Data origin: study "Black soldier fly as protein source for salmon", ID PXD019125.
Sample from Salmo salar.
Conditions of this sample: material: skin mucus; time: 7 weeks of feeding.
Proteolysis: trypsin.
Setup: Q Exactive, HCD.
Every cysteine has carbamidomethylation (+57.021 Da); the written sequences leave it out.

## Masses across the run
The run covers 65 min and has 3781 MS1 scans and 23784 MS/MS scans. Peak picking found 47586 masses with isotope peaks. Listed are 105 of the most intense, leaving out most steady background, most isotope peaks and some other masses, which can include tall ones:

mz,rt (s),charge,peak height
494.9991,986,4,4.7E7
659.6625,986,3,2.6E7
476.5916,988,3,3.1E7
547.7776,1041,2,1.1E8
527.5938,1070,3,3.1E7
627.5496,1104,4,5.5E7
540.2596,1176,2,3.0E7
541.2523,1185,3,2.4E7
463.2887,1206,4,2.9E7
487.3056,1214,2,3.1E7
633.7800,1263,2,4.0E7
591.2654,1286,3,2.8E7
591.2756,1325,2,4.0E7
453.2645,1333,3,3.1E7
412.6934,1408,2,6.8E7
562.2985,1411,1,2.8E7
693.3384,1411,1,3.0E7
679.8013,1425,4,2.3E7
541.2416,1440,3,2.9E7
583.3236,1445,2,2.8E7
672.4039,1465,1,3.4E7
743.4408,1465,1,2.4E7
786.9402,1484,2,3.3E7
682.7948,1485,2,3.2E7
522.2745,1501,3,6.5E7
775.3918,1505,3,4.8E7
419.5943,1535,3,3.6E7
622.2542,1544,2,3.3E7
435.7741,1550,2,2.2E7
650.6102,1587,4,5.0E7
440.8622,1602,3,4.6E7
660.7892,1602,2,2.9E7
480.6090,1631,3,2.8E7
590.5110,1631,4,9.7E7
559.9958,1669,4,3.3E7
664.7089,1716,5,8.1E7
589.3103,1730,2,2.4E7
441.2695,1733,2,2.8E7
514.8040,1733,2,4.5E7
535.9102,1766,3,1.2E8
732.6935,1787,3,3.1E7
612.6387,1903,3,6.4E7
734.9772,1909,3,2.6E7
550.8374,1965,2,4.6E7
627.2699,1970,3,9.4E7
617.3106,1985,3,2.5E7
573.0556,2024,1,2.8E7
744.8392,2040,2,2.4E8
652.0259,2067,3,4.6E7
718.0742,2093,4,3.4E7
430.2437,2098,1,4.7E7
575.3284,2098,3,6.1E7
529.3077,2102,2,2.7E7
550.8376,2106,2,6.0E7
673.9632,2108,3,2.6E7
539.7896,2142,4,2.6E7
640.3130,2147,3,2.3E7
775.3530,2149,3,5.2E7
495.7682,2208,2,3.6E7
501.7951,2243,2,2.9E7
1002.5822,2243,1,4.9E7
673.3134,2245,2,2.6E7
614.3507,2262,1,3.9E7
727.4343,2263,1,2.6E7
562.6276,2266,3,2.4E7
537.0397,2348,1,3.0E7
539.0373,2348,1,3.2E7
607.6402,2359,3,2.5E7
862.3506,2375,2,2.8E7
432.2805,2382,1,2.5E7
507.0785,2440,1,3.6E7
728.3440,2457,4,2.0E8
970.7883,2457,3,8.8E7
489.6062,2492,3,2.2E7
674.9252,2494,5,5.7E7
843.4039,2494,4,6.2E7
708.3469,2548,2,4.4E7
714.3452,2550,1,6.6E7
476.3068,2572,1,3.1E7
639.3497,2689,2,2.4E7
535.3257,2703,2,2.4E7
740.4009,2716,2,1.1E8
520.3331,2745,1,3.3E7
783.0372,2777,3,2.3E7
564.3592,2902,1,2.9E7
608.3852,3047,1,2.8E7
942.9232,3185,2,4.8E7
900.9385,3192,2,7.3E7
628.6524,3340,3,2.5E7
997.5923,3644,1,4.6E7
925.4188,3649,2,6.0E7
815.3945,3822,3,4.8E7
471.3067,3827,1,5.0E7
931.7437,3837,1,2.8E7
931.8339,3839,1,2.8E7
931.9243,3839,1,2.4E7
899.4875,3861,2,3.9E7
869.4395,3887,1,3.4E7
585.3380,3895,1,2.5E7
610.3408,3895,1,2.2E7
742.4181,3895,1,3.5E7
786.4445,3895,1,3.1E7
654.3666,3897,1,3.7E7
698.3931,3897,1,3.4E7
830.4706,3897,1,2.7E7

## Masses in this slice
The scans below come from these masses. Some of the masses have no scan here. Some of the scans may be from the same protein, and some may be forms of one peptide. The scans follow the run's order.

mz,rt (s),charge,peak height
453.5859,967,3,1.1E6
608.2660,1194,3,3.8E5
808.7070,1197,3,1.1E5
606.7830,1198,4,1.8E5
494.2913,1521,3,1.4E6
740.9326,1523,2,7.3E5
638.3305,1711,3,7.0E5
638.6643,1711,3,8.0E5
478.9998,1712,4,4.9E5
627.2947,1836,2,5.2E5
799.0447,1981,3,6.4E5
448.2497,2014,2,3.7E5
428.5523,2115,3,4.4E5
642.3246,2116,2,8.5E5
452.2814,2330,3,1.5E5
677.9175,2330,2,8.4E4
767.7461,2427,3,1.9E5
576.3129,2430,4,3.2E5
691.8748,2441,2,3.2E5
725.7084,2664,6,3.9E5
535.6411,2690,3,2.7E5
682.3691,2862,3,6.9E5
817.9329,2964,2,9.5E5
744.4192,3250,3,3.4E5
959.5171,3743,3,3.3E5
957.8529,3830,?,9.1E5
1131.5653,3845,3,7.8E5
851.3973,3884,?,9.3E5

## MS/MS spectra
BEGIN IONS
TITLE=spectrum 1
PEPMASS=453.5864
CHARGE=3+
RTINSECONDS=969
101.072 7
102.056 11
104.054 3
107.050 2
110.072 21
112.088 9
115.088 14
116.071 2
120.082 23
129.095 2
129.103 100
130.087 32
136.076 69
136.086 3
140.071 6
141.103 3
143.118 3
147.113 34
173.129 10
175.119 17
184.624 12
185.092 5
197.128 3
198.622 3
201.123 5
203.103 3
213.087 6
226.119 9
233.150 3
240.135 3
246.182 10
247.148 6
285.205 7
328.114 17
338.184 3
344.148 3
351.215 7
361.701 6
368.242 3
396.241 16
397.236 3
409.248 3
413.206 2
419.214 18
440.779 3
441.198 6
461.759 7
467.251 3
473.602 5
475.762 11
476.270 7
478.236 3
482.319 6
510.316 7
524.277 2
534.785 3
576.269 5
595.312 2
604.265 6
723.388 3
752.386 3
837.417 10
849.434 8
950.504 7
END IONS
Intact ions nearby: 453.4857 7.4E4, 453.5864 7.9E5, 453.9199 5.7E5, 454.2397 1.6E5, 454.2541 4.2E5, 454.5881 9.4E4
Best hit: RKPQPDDLYVK, probability 99%
Protein: Glutathione S-transferase (LOC106612563, A0A1S3SY85)
Assignments: 147.113 y1, 246.182 y2, 409.248 y3, 752.386 y6, 849.434 y7, 285.205 b2, 510.316 b4, 361.701 b6²⁺, 837.417 b7, 419.214 b7²⁺, 950.504 b8, 475.762 b8²⁺, 129.103 y1-H2O, 130.087 y1-NH3, 247.148 b4-NH3²⁺, 467.251 b8-NH3²⁺, 482.319 a4, 328.114 PDD internal, 344.148 DDL internal, 441.198 PDDL internal, 604.265 PDDLY internal, 101.072 Q immonium, 112.088 R-NH3 immonium, 136.076 Y immonium

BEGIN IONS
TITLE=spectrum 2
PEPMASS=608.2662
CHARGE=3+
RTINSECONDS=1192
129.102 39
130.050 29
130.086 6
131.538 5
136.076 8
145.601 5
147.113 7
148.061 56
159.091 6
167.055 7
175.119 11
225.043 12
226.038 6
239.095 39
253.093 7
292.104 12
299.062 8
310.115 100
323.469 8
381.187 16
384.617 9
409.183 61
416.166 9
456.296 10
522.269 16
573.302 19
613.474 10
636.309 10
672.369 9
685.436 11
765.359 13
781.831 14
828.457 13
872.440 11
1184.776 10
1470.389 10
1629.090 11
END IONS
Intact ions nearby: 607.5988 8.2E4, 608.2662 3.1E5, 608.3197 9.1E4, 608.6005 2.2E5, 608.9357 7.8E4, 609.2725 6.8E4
Best hit: DGHVINESTQNHDDLE, probability 90%
Protein: Vimentin (VIME, B5X4G3)
Assignments: 148.061 y1, 310.115 b3, 409.183 b4, 522.269 b5, 636.309 b6, 765.359 b7, 781.831 b14²⁺, 130.050 y1-H2O, 292.104 b3-H2O, 381.187 a4, 253.093 HD internal

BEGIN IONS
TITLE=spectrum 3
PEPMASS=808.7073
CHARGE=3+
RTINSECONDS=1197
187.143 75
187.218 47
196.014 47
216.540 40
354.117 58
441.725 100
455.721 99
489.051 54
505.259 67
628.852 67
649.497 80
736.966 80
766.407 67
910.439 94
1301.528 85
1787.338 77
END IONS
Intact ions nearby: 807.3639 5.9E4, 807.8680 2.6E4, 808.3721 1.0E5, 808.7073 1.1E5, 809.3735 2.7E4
Best hit: TIETRDGHVINESTQNHDDLE picked at isotope +1, probability 60% / none of these, probability 40%
Protein: Vimentin (VIME, B5X4G3), if the peptide is right
Assignments: 1301.528 y11, 910.439 b8, 455.721 b8²⁺, 505.259 b9²⁺, 187.143 a2

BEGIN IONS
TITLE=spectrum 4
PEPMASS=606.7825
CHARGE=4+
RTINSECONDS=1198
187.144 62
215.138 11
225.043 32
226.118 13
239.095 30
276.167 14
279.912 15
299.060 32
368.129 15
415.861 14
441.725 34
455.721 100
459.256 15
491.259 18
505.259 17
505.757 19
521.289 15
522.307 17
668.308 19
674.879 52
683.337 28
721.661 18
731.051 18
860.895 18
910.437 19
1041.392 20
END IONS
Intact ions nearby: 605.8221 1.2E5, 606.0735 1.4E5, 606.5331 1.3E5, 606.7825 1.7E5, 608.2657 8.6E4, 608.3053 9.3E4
Best hit: TIETRDGHVINESTQNHDDLE picked at isotope +1, probability 80% / none of these, probability 20%
Protein: Vimentin (VIME, B5X4G3), if the peptide is right
Assignments: 215.138 b2, 910.437 b8, 455.721 b8²⁺, 505.259 b9²⁺, 683.337 b12²⁺, 721.661 b19³⁺, 187.144 a2, 505.757 b9²⁺ 13C

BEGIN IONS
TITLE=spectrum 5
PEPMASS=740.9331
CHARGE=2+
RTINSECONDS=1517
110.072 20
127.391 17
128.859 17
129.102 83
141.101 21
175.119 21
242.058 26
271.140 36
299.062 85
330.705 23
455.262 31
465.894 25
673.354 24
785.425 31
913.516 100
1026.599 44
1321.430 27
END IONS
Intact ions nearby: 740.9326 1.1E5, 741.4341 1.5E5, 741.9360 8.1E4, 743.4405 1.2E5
Best hit: AAQLAIKITNPNAR, probability 90%
Protein: 60S ribosomal protein L32 (rpl32, B5DG97)
Assignments: 175.119 y1, 785.425 y7, 913.516 y8, 1026.599 y9, 271.140 b3, 455.262 b5

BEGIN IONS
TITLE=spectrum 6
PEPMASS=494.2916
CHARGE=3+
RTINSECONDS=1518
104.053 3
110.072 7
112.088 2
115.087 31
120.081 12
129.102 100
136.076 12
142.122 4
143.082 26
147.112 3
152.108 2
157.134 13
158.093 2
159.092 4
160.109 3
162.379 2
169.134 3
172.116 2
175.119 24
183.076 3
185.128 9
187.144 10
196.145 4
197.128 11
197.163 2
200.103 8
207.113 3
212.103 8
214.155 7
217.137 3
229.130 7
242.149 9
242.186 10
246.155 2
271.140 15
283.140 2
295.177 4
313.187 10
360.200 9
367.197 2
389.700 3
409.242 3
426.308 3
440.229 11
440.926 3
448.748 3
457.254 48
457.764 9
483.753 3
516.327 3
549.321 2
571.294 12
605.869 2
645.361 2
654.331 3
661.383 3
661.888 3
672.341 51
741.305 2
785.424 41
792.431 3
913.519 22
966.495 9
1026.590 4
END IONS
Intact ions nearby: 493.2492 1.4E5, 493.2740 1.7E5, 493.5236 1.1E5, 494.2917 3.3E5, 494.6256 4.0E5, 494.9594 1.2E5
The same neutral mass as scan 5, in a different charge state and at about the same time. Shared peaks include scan 5's b3, y1, y7 and y8.
Best hit: AAQLAIKITNPNAR, probability 99%
Protein: 60S ribosomal protein L32 (rpl32, B5DG97)
Assignments: 175.119 y1, 246.155 y2, 360.200 y3, 457.254 y4, 229.130 y4²⁺, 571.294 y5, 672.341 y6, 785.424 y7, 913.519 y8, 549.321 y10²⁺, 605.869 y11²⁺, 143.082 b2, 271.140 b3, 158.093 y1-NH3, 440.229 y4-NH3, 654.331 y6-H2O, 448.748 y8-NH3²⁺, 661.383 y12-NH3²⁺, 367.197 b4-NH3, 645.361 b13-NH3²⁺, 115.087 a2, 157.134 LA-CO internal, 185.128 LA internal, 200.103 AQ internal, 212.103 NP internal, 214.155 QL-CO internal, 242.149 QL internal, 242.186 IK internal, 283.140 PNA internal, 313.187 AQL internal, 426.308 LAIK internal, 112.088 R-NH3 immonium, 661.888 y12-NH3²⁺ 13C

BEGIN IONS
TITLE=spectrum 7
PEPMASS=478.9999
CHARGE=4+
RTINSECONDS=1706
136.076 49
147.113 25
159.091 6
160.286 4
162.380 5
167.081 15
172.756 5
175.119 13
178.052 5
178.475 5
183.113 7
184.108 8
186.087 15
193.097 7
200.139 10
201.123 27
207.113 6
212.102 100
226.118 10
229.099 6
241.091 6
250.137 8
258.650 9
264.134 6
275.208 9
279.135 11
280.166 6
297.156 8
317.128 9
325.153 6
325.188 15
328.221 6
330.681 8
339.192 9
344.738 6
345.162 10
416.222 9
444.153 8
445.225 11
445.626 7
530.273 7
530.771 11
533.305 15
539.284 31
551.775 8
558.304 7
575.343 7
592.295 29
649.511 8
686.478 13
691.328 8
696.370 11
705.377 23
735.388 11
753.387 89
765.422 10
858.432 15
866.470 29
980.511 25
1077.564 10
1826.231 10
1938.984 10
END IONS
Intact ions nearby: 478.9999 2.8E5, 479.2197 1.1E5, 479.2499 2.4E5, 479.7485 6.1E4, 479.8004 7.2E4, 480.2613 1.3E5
Best hit: FKGQMLMPNIGYGSNKK, probability 99%
Protein: 60S ribosomal protein L32 (rpl32, B5DG97)
Assignments: 147.113 y1, 275.208 y2, 533.305 y5, 696.370 y6, 753.387 y7, 866.470 y8, 980.511 y9, 1077.564 y10, 539.284 y10²⁺, 592.295 b5, 705.377 b6, 735.388 y7-H2O, 530.273 y10-H2O²⁺, 530.771 y10-NH3²⁺, 184.108 PN-CO internal, 186.087 GQ internal, 212.102 PN internal, 229.099 MP internal, 317.128 GQM internal, 325.188 PNI internal, 445.225 KGQM internal, 136.076 Y immonium

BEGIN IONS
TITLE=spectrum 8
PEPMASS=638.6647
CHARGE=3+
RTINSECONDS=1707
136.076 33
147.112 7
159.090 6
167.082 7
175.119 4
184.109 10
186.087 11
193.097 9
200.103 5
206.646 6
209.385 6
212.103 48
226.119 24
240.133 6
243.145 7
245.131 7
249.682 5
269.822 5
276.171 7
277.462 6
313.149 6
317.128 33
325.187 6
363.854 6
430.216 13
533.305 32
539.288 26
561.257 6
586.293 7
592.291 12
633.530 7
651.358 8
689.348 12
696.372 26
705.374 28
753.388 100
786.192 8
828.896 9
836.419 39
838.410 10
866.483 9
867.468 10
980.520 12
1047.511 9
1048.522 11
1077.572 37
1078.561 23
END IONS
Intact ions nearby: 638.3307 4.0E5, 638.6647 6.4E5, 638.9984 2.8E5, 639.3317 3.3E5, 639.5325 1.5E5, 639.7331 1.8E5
Best hit: FKGQMLMPNIGYGSNKK picked at isotope +1, probability 99%
Protein: 60S ribosomal protein L32 (rpl32, B5DG97)
Assignments: 147.112 y1, 533.305 y5, 696.372 y6, 753.388 y7, 866.483 y8, 980.520 y9, 1077.572 y10, 539.288 y10²⁺, 276.171 b2, 592.291 b5, 705.374 b6, 836.419 b7, 1047.511 b9, 184.109 PN-CO internal, 186.087 GQ internal, 212.103 PN internal, 243.145 NK internal, 245.131 ML internal, 317.128 GQM internal, 325.187 PNI internal, 136.076 Y immonium, 1048.522 b9 13C

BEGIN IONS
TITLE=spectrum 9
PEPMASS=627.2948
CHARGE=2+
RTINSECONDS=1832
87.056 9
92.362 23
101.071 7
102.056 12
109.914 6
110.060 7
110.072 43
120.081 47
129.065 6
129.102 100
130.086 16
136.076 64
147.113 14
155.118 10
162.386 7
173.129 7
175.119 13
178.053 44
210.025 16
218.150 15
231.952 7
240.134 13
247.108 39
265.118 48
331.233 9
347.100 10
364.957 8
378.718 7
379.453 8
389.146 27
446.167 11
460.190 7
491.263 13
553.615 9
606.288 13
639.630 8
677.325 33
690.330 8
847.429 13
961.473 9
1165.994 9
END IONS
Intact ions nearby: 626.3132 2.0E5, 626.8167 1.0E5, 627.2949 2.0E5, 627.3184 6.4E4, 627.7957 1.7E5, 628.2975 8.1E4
Best hit: EYNGLADCLAK, probability 99%
Protein: a variant or close relative of ADP/ATP translocase (ADT2, C0HBS0)
Assignments: 147.113 y1, 218.150 y2, 331.233 y3, 491.263 y4, 606.288 y5, 677.325 y6, 847.429 y8, 961.473 y9, 129.102 y1-H2O, 130.086 y1-NH3, 389.146 b3-H2O, 446.167 b4-H2O, 102.056 a1, 265.118 a2, 347.100 ADC internal, 87.056 N immonium, 136.076 Y immonium

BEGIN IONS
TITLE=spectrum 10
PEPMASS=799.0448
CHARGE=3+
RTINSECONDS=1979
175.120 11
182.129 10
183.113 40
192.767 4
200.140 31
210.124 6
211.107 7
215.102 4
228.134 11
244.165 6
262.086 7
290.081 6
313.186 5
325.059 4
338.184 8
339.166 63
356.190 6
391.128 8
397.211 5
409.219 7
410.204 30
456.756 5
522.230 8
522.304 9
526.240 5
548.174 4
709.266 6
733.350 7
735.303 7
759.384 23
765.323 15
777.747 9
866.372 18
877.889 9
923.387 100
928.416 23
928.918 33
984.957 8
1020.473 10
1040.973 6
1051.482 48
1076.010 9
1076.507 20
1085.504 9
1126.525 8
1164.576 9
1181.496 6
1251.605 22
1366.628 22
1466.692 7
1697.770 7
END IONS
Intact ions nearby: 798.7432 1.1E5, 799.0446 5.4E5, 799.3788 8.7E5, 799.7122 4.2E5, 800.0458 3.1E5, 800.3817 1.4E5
Best hit: QVQALTCEVDSLKGTNESMER, probability 99%
Protein: Vimentin (VIME, B5X4G3)
Assignments: 175.120 y1, 522.230 y4, 765.323 y6, 866.372 y7, 923.387 y8, 1051.482 y9, 526.240 y9²⁺, 1164.576 y10, 1251.605 y11, 1366.628 y12, 733.350 y13²⁺, 877.889 y15²⁺, 928.416 y16²⁺, 984.957 y17²⁺, 1020.473 y18²⁺, 228.134 b2, 356.190 b3, 210.124 b2-H2O, 211.107 b2-NH3, 338.184 b3-H2O, 339.166 b3-NH3, 409.219 b4-H2O, 410.204 b4-NH3, 522.304 b5-H2O, 1126.525 b10-H2O, 200.140 a2, 215.102 VD internal, 262.086 TC internal, 290.081 CE internal, 313.186 QAL internal, 391.128 TCE internal, 928.918 y16²⁺ 13C

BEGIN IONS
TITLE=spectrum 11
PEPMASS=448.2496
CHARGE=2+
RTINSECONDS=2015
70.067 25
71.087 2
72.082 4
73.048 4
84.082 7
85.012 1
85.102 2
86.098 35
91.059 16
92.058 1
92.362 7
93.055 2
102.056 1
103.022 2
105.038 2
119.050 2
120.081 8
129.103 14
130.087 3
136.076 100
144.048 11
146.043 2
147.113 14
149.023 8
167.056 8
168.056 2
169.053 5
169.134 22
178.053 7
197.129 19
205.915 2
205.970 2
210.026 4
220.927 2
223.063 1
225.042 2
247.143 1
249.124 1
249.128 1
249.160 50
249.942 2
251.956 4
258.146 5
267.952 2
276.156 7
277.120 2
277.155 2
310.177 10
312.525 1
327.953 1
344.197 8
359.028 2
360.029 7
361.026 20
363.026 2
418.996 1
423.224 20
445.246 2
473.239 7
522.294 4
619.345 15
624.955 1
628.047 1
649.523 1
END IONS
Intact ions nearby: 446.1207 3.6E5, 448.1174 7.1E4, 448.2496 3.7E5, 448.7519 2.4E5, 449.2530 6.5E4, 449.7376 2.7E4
Best hit: YIPVFEK, probability 98%
Protein: Glutathione S-transferase (LOC106612563, A0A1S3SY85)
Assignments: 147.113 y1, 276.156 y2, 423.224 y3, 522.294 y4, 619.345 y5, 310.177 y5²⁺, 277.155 b2, 129.103 y1-H2O, 130.087 y1-NH3, 258.146 y2-H2O, 249.160 a2, 169.134 PV-CO internal, 197.129 PV internal, 247.143 VF internal, 249.124 FE-CO internal, 277.120 FE internal, 344.197 PVF internal, 473.239 PVFE internal, 70.067 P immonium, 72.082 V immonium, 84.082 K-NH3 immonium, 86.098 L/I immonium, 102.056 E immonium, 120.081 F immonium, 136.076 Y immonium

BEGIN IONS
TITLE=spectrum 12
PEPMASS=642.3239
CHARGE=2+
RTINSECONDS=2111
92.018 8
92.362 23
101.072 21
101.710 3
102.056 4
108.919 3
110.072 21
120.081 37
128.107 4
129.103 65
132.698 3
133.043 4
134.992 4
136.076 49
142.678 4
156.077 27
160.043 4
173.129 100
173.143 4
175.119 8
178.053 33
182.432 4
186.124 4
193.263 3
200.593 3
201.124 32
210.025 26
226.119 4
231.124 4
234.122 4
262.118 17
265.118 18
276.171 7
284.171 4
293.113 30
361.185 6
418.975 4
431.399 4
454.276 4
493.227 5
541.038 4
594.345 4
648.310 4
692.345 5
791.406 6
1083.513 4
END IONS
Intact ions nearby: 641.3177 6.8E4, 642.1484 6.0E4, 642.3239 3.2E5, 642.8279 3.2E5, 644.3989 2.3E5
Best hit: TVYEVFNFKH, probability 98%
Protein: Glutathione S-transferase (LOC106612563, A0A1S3SY85)
Assignments: 156.077 y1, 284.171 y2, 692.345 y5, 791.406 y6, 1083.513 y8, 201.124 b2, 493.227 b4, 173.129 a2, 234.122 FN-CO internal, 262.118 FN internal, 265.118 YE-CO internal, 276.171 FK internal, 293.113 YE internal, 361.185 VFN internal, 102.056 E immonium, 110.072 H immonium, 120.081 F immonium, 136.076 Y immonium

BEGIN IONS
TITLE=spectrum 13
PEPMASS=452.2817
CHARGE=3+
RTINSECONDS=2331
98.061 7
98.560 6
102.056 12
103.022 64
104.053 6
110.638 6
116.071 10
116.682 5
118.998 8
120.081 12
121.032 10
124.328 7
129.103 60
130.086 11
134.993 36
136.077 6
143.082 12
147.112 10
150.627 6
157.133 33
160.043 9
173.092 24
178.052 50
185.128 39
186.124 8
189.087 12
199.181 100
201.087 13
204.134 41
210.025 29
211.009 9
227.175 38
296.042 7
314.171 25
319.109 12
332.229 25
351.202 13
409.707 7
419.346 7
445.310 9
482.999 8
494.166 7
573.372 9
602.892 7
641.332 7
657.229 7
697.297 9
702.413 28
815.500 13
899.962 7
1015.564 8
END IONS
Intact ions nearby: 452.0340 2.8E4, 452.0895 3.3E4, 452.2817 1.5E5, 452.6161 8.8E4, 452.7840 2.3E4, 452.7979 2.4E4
Best hit: ILLAELEQLKGK, probability 99%
Protein: Vimentin (VIME, B5X4G3)
Assignments: 147.112 y1, 204.134 y2, 332.229 y3, 445.310 y4, 573.372 y5, 702.413 y6, 815.500 y7, 227.175 b2, 129.103 y1-H2O, 130.086 y1-NH3, 186.124 y2-H2O, 199.181 a2, 314.171 LAE internal, 102.056 E immonium

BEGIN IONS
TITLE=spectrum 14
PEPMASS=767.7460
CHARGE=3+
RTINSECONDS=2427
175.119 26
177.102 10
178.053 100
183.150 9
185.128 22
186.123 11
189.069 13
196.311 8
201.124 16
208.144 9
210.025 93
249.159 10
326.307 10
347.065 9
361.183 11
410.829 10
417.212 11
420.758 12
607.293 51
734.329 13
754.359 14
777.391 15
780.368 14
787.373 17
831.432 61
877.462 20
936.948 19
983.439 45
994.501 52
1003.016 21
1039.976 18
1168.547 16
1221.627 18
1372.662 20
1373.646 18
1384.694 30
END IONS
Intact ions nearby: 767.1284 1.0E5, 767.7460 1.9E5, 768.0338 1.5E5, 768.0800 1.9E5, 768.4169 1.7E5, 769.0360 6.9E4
Best hit: AILSYIAGKYNLYGNDLKER, probability 90%
Protein: Glutathione S-transferase (LOC106612563, A0A1S3SY85)
Assignments: 175.119 y1, 831.432 y7, 994.501 y8, 1221.627 y10, 1384.694 y11, 877.462 y15²⁺, 185.128 b2

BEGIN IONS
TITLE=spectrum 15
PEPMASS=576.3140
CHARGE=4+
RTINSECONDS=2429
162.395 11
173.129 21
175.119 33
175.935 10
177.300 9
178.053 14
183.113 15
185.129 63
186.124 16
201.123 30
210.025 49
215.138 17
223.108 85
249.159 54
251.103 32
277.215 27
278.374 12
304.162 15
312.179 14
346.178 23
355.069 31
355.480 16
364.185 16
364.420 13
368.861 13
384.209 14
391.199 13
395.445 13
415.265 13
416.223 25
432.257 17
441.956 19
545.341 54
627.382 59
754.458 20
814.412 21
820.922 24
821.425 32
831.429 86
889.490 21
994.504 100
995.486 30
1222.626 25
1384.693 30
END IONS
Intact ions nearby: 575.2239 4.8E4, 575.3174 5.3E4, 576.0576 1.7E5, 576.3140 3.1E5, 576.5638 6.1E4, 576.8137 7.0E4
Best hit: AILSYIAGKYNLYGNDLKER picked at isotope +1, probability 99%
Protein: Glutathione S-transferase (LOC106612563, A0A1S3SY85)
Assignments: 175.119 y1, 304.162 y2, 432.257 y3, 545.341 y4, 831.429 y7, 416.223 y7²⁺, 994.504 y8, 1384.693 y11, 820.922 y14²⁺, 185.129 b2, 821.425 b15²⁺, 814.412 y7-NH3, 346.178 LSY-H2O internal, 364.185 LSY internal, 391.199 YNL internal

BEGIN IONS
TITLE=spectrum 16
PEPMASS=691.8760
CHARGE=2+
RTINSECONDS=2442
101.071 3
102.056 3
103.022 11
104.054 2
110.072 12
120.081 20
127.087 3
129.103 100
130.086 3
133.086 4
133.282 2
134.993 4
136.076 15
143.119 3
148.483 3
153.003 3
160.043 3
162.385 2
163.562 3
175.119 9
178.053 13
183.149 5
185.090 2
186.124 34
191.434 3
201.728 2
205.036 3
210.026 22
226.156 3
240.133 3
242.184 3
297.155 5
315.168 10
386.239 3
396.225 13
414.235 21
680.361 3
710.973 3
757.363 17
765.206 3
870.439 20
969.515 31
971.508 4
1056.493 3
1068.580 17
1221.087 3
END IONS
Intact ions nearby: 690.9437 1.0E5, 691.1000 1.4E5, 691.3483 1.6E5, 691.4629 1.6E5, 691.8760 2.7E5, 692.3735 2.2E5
Best hit: [+42.0106]-SGKVVLTYFNGR, probability 90%
Protein: Glutathione S-transferase (LOC106612563, A0A1S3SY85)
Assignments: 175.119 y1, 757.363 y6, 870.439 y7, 969.515 y8, 1068.580 y9, 315.168 b3, 414.235 b4, 297.155 b3-H2O, 396.225 b4-H2O, 102.056 a1, 386.239 a4, 120.081 F immonium, 136.076 Y immonium

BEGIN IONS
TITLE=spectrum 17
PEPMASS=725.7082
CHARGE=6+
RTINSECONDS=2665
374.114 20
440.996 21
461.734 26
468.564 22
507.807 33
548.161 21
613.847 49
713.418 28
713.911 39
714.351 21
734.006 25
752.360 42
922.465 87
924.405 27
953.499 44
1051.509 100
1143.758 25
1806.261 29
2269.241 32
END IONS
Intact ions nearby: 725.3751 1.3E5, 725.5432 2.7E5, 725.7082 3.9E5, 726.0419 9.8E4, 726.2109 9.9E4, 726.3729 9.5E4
Best hit: KLHDEEVAELQAQIQDHHVQIDMDVAKPDLTAALRDVR picked at isotope +2, probability 55% / none of these, probability 45%
Protein: Vimentin (VIME, B5X4G3), if the peptide is right
Assignments: 507.807 y9²⁺, 613.847 y11²⁺, 713.418 y13²⁺, 752.360 b6, 922.465 b8, 461.734 b8²⁺, 1051.509 b9

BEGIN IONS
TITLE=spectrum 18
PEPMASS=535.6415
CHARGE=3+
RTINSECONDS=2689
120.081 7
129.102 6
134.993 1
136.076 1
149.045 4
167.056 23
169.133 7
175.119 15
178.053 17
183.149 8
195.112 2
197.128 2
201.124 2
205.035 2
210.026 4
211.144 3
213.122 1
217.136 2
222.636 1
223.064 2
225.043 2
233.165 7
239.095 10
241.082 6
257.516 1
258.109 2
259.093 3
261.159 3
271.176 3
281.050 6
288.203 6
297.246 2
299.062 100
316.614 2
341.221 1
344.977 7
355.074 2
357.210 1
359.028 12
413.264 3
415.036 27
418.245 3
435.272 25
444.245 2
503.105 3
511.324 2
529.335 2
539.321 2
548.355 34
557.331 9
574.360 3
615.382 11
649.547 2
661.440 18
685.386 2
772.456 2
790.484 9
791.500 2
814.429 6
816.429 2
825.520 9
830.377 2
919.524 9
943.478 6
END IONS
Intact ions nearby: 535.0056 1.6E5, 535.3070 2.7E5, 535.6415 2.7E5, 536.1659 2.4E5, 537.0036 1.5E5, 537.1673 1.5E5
Best hit: KVESLQEEILFLR picked at isotope +1, probability 99%
Protein: Vimentin (VIME, B5X4G3)
Assignments: 175.119 y1, 288.203 y2, 435.272 y3, 548.355 y4, 661.440 y5, 790.484 y6, 919.524 y7, 357.210 b3, 444.245 b4, 557.331 b5, 685.386 b6, 814.429 b7, 943.478 b8, 271.176 y2-NH3, 418.245 y3-NH3, 211.144 b2-NH3, 539.321 b5-H2O, 529.335 a5, 120.081 F immonium

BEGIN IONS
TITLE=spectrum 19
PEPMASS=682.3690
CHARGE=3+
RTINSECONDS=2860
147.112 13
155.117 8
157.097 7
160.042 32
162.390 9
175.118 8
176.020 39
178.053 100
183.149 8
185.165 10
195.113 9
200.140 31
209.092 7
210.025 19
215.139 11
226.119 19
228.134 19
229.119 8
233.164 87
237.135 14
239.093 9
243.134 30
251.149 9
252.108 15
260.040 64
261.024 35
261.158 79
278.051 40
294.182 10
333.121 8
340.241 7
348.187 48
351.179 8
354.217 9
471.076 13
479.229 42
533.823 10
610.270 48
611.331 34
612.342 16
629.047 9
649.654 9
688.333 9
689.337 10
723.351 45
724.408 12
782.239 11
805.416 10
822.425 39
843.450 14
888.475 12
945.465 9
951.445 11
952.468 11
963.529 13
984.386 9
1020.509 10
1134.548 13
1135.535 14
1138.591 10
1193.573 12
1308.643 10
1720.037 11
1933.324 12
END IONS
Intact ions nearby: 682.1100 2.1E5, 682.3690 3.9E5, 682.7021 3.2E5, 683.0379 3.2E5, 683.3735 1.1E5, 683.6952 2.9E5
Best hit: FLVHNIKELEVLMMSNK, probability 99%
Protein: 60S ribosomal protein L32 (rpl32, B5DG97)
Assignments: 147.112 y1, 348.187 y3, 479.229 y4, 610.270 y5, 723.351 y6, 822.425 y7, 951.445 y8, 1193.573 y10, 843.450 y14²⁺, 261.158 b2, 611.331 b5, 724.408 b6, 612.342 b10²⁺, 963.529 b8-H2O, 233.164 a2, 333.121 MSN internal, 351.179 VHN internal

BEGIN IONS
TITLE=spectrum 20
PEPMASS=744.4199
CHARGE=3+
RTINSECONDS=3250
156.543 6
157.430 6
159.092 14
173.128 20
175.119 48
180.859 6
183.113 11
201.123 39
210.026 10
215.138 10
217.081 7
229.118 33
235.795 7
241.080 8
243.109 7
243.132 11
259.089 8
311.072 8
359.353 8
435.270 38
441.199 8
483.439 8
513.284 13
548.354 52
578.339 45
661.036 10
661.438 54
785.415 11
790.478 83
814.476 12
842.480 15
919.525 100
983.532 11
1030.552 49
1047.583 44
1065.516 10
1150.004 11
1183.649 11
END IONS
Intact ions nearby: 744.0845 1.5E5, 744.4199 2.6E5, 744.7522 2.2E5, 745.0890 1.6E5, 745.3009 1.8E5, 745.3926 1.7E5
Best hit: LDLERKVESLQEEILFLR picked at isotope +1, probability 90%
Protein: Vimentin (VIME, B5X4G3)
Assignments: 175.119 y1, 435.270 y3, 548.354 y4, 661.438 y5, 790.478 y6, 919.525 y7, 1047.583 y8, 229.118 b2, 785.415 b13²⁺, 1030.552 y8-NH3, 201.123 a2, 215.138 LE-CO internal, 217.081 ES internal, 243.132 LE internal

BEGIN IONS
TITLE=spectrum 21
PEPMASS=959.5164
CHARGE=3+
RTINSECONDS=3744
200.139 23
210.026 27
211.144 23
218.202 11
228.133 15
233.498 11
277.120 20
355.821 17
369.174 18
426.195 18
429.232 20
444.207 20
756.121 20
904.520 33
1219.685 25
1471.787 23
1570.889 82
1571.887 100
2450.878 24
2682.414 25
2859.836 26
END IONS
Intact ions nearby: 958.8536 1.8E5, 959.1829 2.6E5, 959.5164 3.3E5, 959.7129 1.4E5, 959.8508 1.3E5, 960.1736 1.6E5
Best hit: LLSDGALMFEQVPLVEIDGMKLVQTK picked at isotope +2, probability 60% / none of these, probability 40%
Protein: Glutathione S-transferase (LOC106612563, A0A1S3SY85), if the peptide is right
Assignments: 904.520 y8, 1570.889 y14, 429.232 b4, 1571.887 y14 13C

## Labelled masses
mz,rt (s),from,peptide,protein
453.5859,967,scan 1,RKPQPDDLYVK,Glutathione S-transferase (A0A1S3SY85)
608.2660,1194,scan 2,DGHVINESTQNHDDLE,VIME
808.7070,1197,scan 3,TIETRDGHVINESTQNHDDLE picked at isotope +1 (uncertain),"VIME, if the peptide is right"
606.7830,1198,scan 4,TIETRDGHVINESTQNHDDLE picked at isotope +1 (uncertain),"VIME, if the peptide is right"
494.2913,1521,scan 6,AAQLAIKITNPNAR,rpl32
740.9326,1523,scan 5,AAQLAIKITNPNAR,rpl32
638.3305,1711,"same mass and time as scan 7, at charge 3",FKGQMLMPNIGYGSNKK,rpl32
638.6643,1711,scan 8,FKGQMLMPNIGYGSNKK picked at isotope +1,rpl32
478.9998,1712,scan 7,FKGQMLMPNIGYGSNKK,rpl32
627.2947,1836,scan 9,EYNGLADCLAK,a variant or close relative of ADT2
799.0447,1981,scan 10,QVQALTCEVDSLKGTNESMER,VIME
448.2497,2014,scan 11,YIPVFEK,Glutathione S-transferase (A0A1S3SY85)
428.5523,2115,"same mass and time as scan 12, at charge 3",TVYEVFNFKH,Glutathione S-transferase (A0A1S3SY85)
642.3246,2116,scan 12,TVYEVFNFKH,Glutathione S-transferase (A0A1S3SY85)
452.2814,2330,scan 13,ILLAELEQLKGK,VIME
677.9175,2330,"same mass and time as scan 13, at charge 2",ILLAELEQLKGK,VIME
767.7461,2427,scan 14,AILSYIAGKYNLYGNDLKER,Glutathione S-transferase (A0A1S3SY85)
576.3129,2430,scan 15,AILSYIAGKYNLYGNDLKER picked at isotope +1,Glutathione S-transferase (A0A1S3SY85)
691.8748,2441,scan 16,[+42.0106]-SGKVVLTYFNGR,Glutathione S-transferase (A0A1S3SY85)
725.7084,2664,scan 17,KLHDEEVAELQAQIQDHHVQIDMDVAKPDLTAALRDVR picked at isotope +2 (uncertain),"VIME, if the peptide is right"
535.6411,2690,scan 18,KVESLQEEILFLR picked at isotope +1,VIME
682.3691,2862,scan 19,FLVHNIKELEVLMMSNK,rpl32
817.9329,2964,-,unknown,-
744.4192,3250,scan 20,LDLERKVESLQEEILFLR picked at isotope +1,VIME
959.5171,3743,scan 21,LLSDGALMFEQVPLVEIDGMKLVQTK picked at isotope +2 (uncertain),"Glutathione S-transferase (A0A1S3SY85), if the peptide is right"
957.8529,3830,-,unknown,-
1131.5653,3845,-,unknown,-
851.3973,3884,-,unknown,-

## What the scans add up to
- Scans 1, 11, 12, 14, 15 and 16: 5 peptides of Glutathione S-transferase (LOC106612563, A0A1S3SY85). These scans cover residues 2-13, 70-89, 132-138 and 202-222 of its 222 residues. Scan 21 may belong here too.
- Scans 2, 10, 13, 18 and 20: 5 peptides of Vimentin (VIME, B5X4G3). These scans cover residues 127-138, 215-232, 319-339 and 447-462 of its 462 residues. Scans 3, 4 and 17 may belong here too.
- Scans 5, 6, 7, 8 and 19: 3 peptides of 60S ribosomal protein L32 (rpl32, B5DG97). These scans cover residues 49-65, 77-93 and 115-128 of its 135 residues.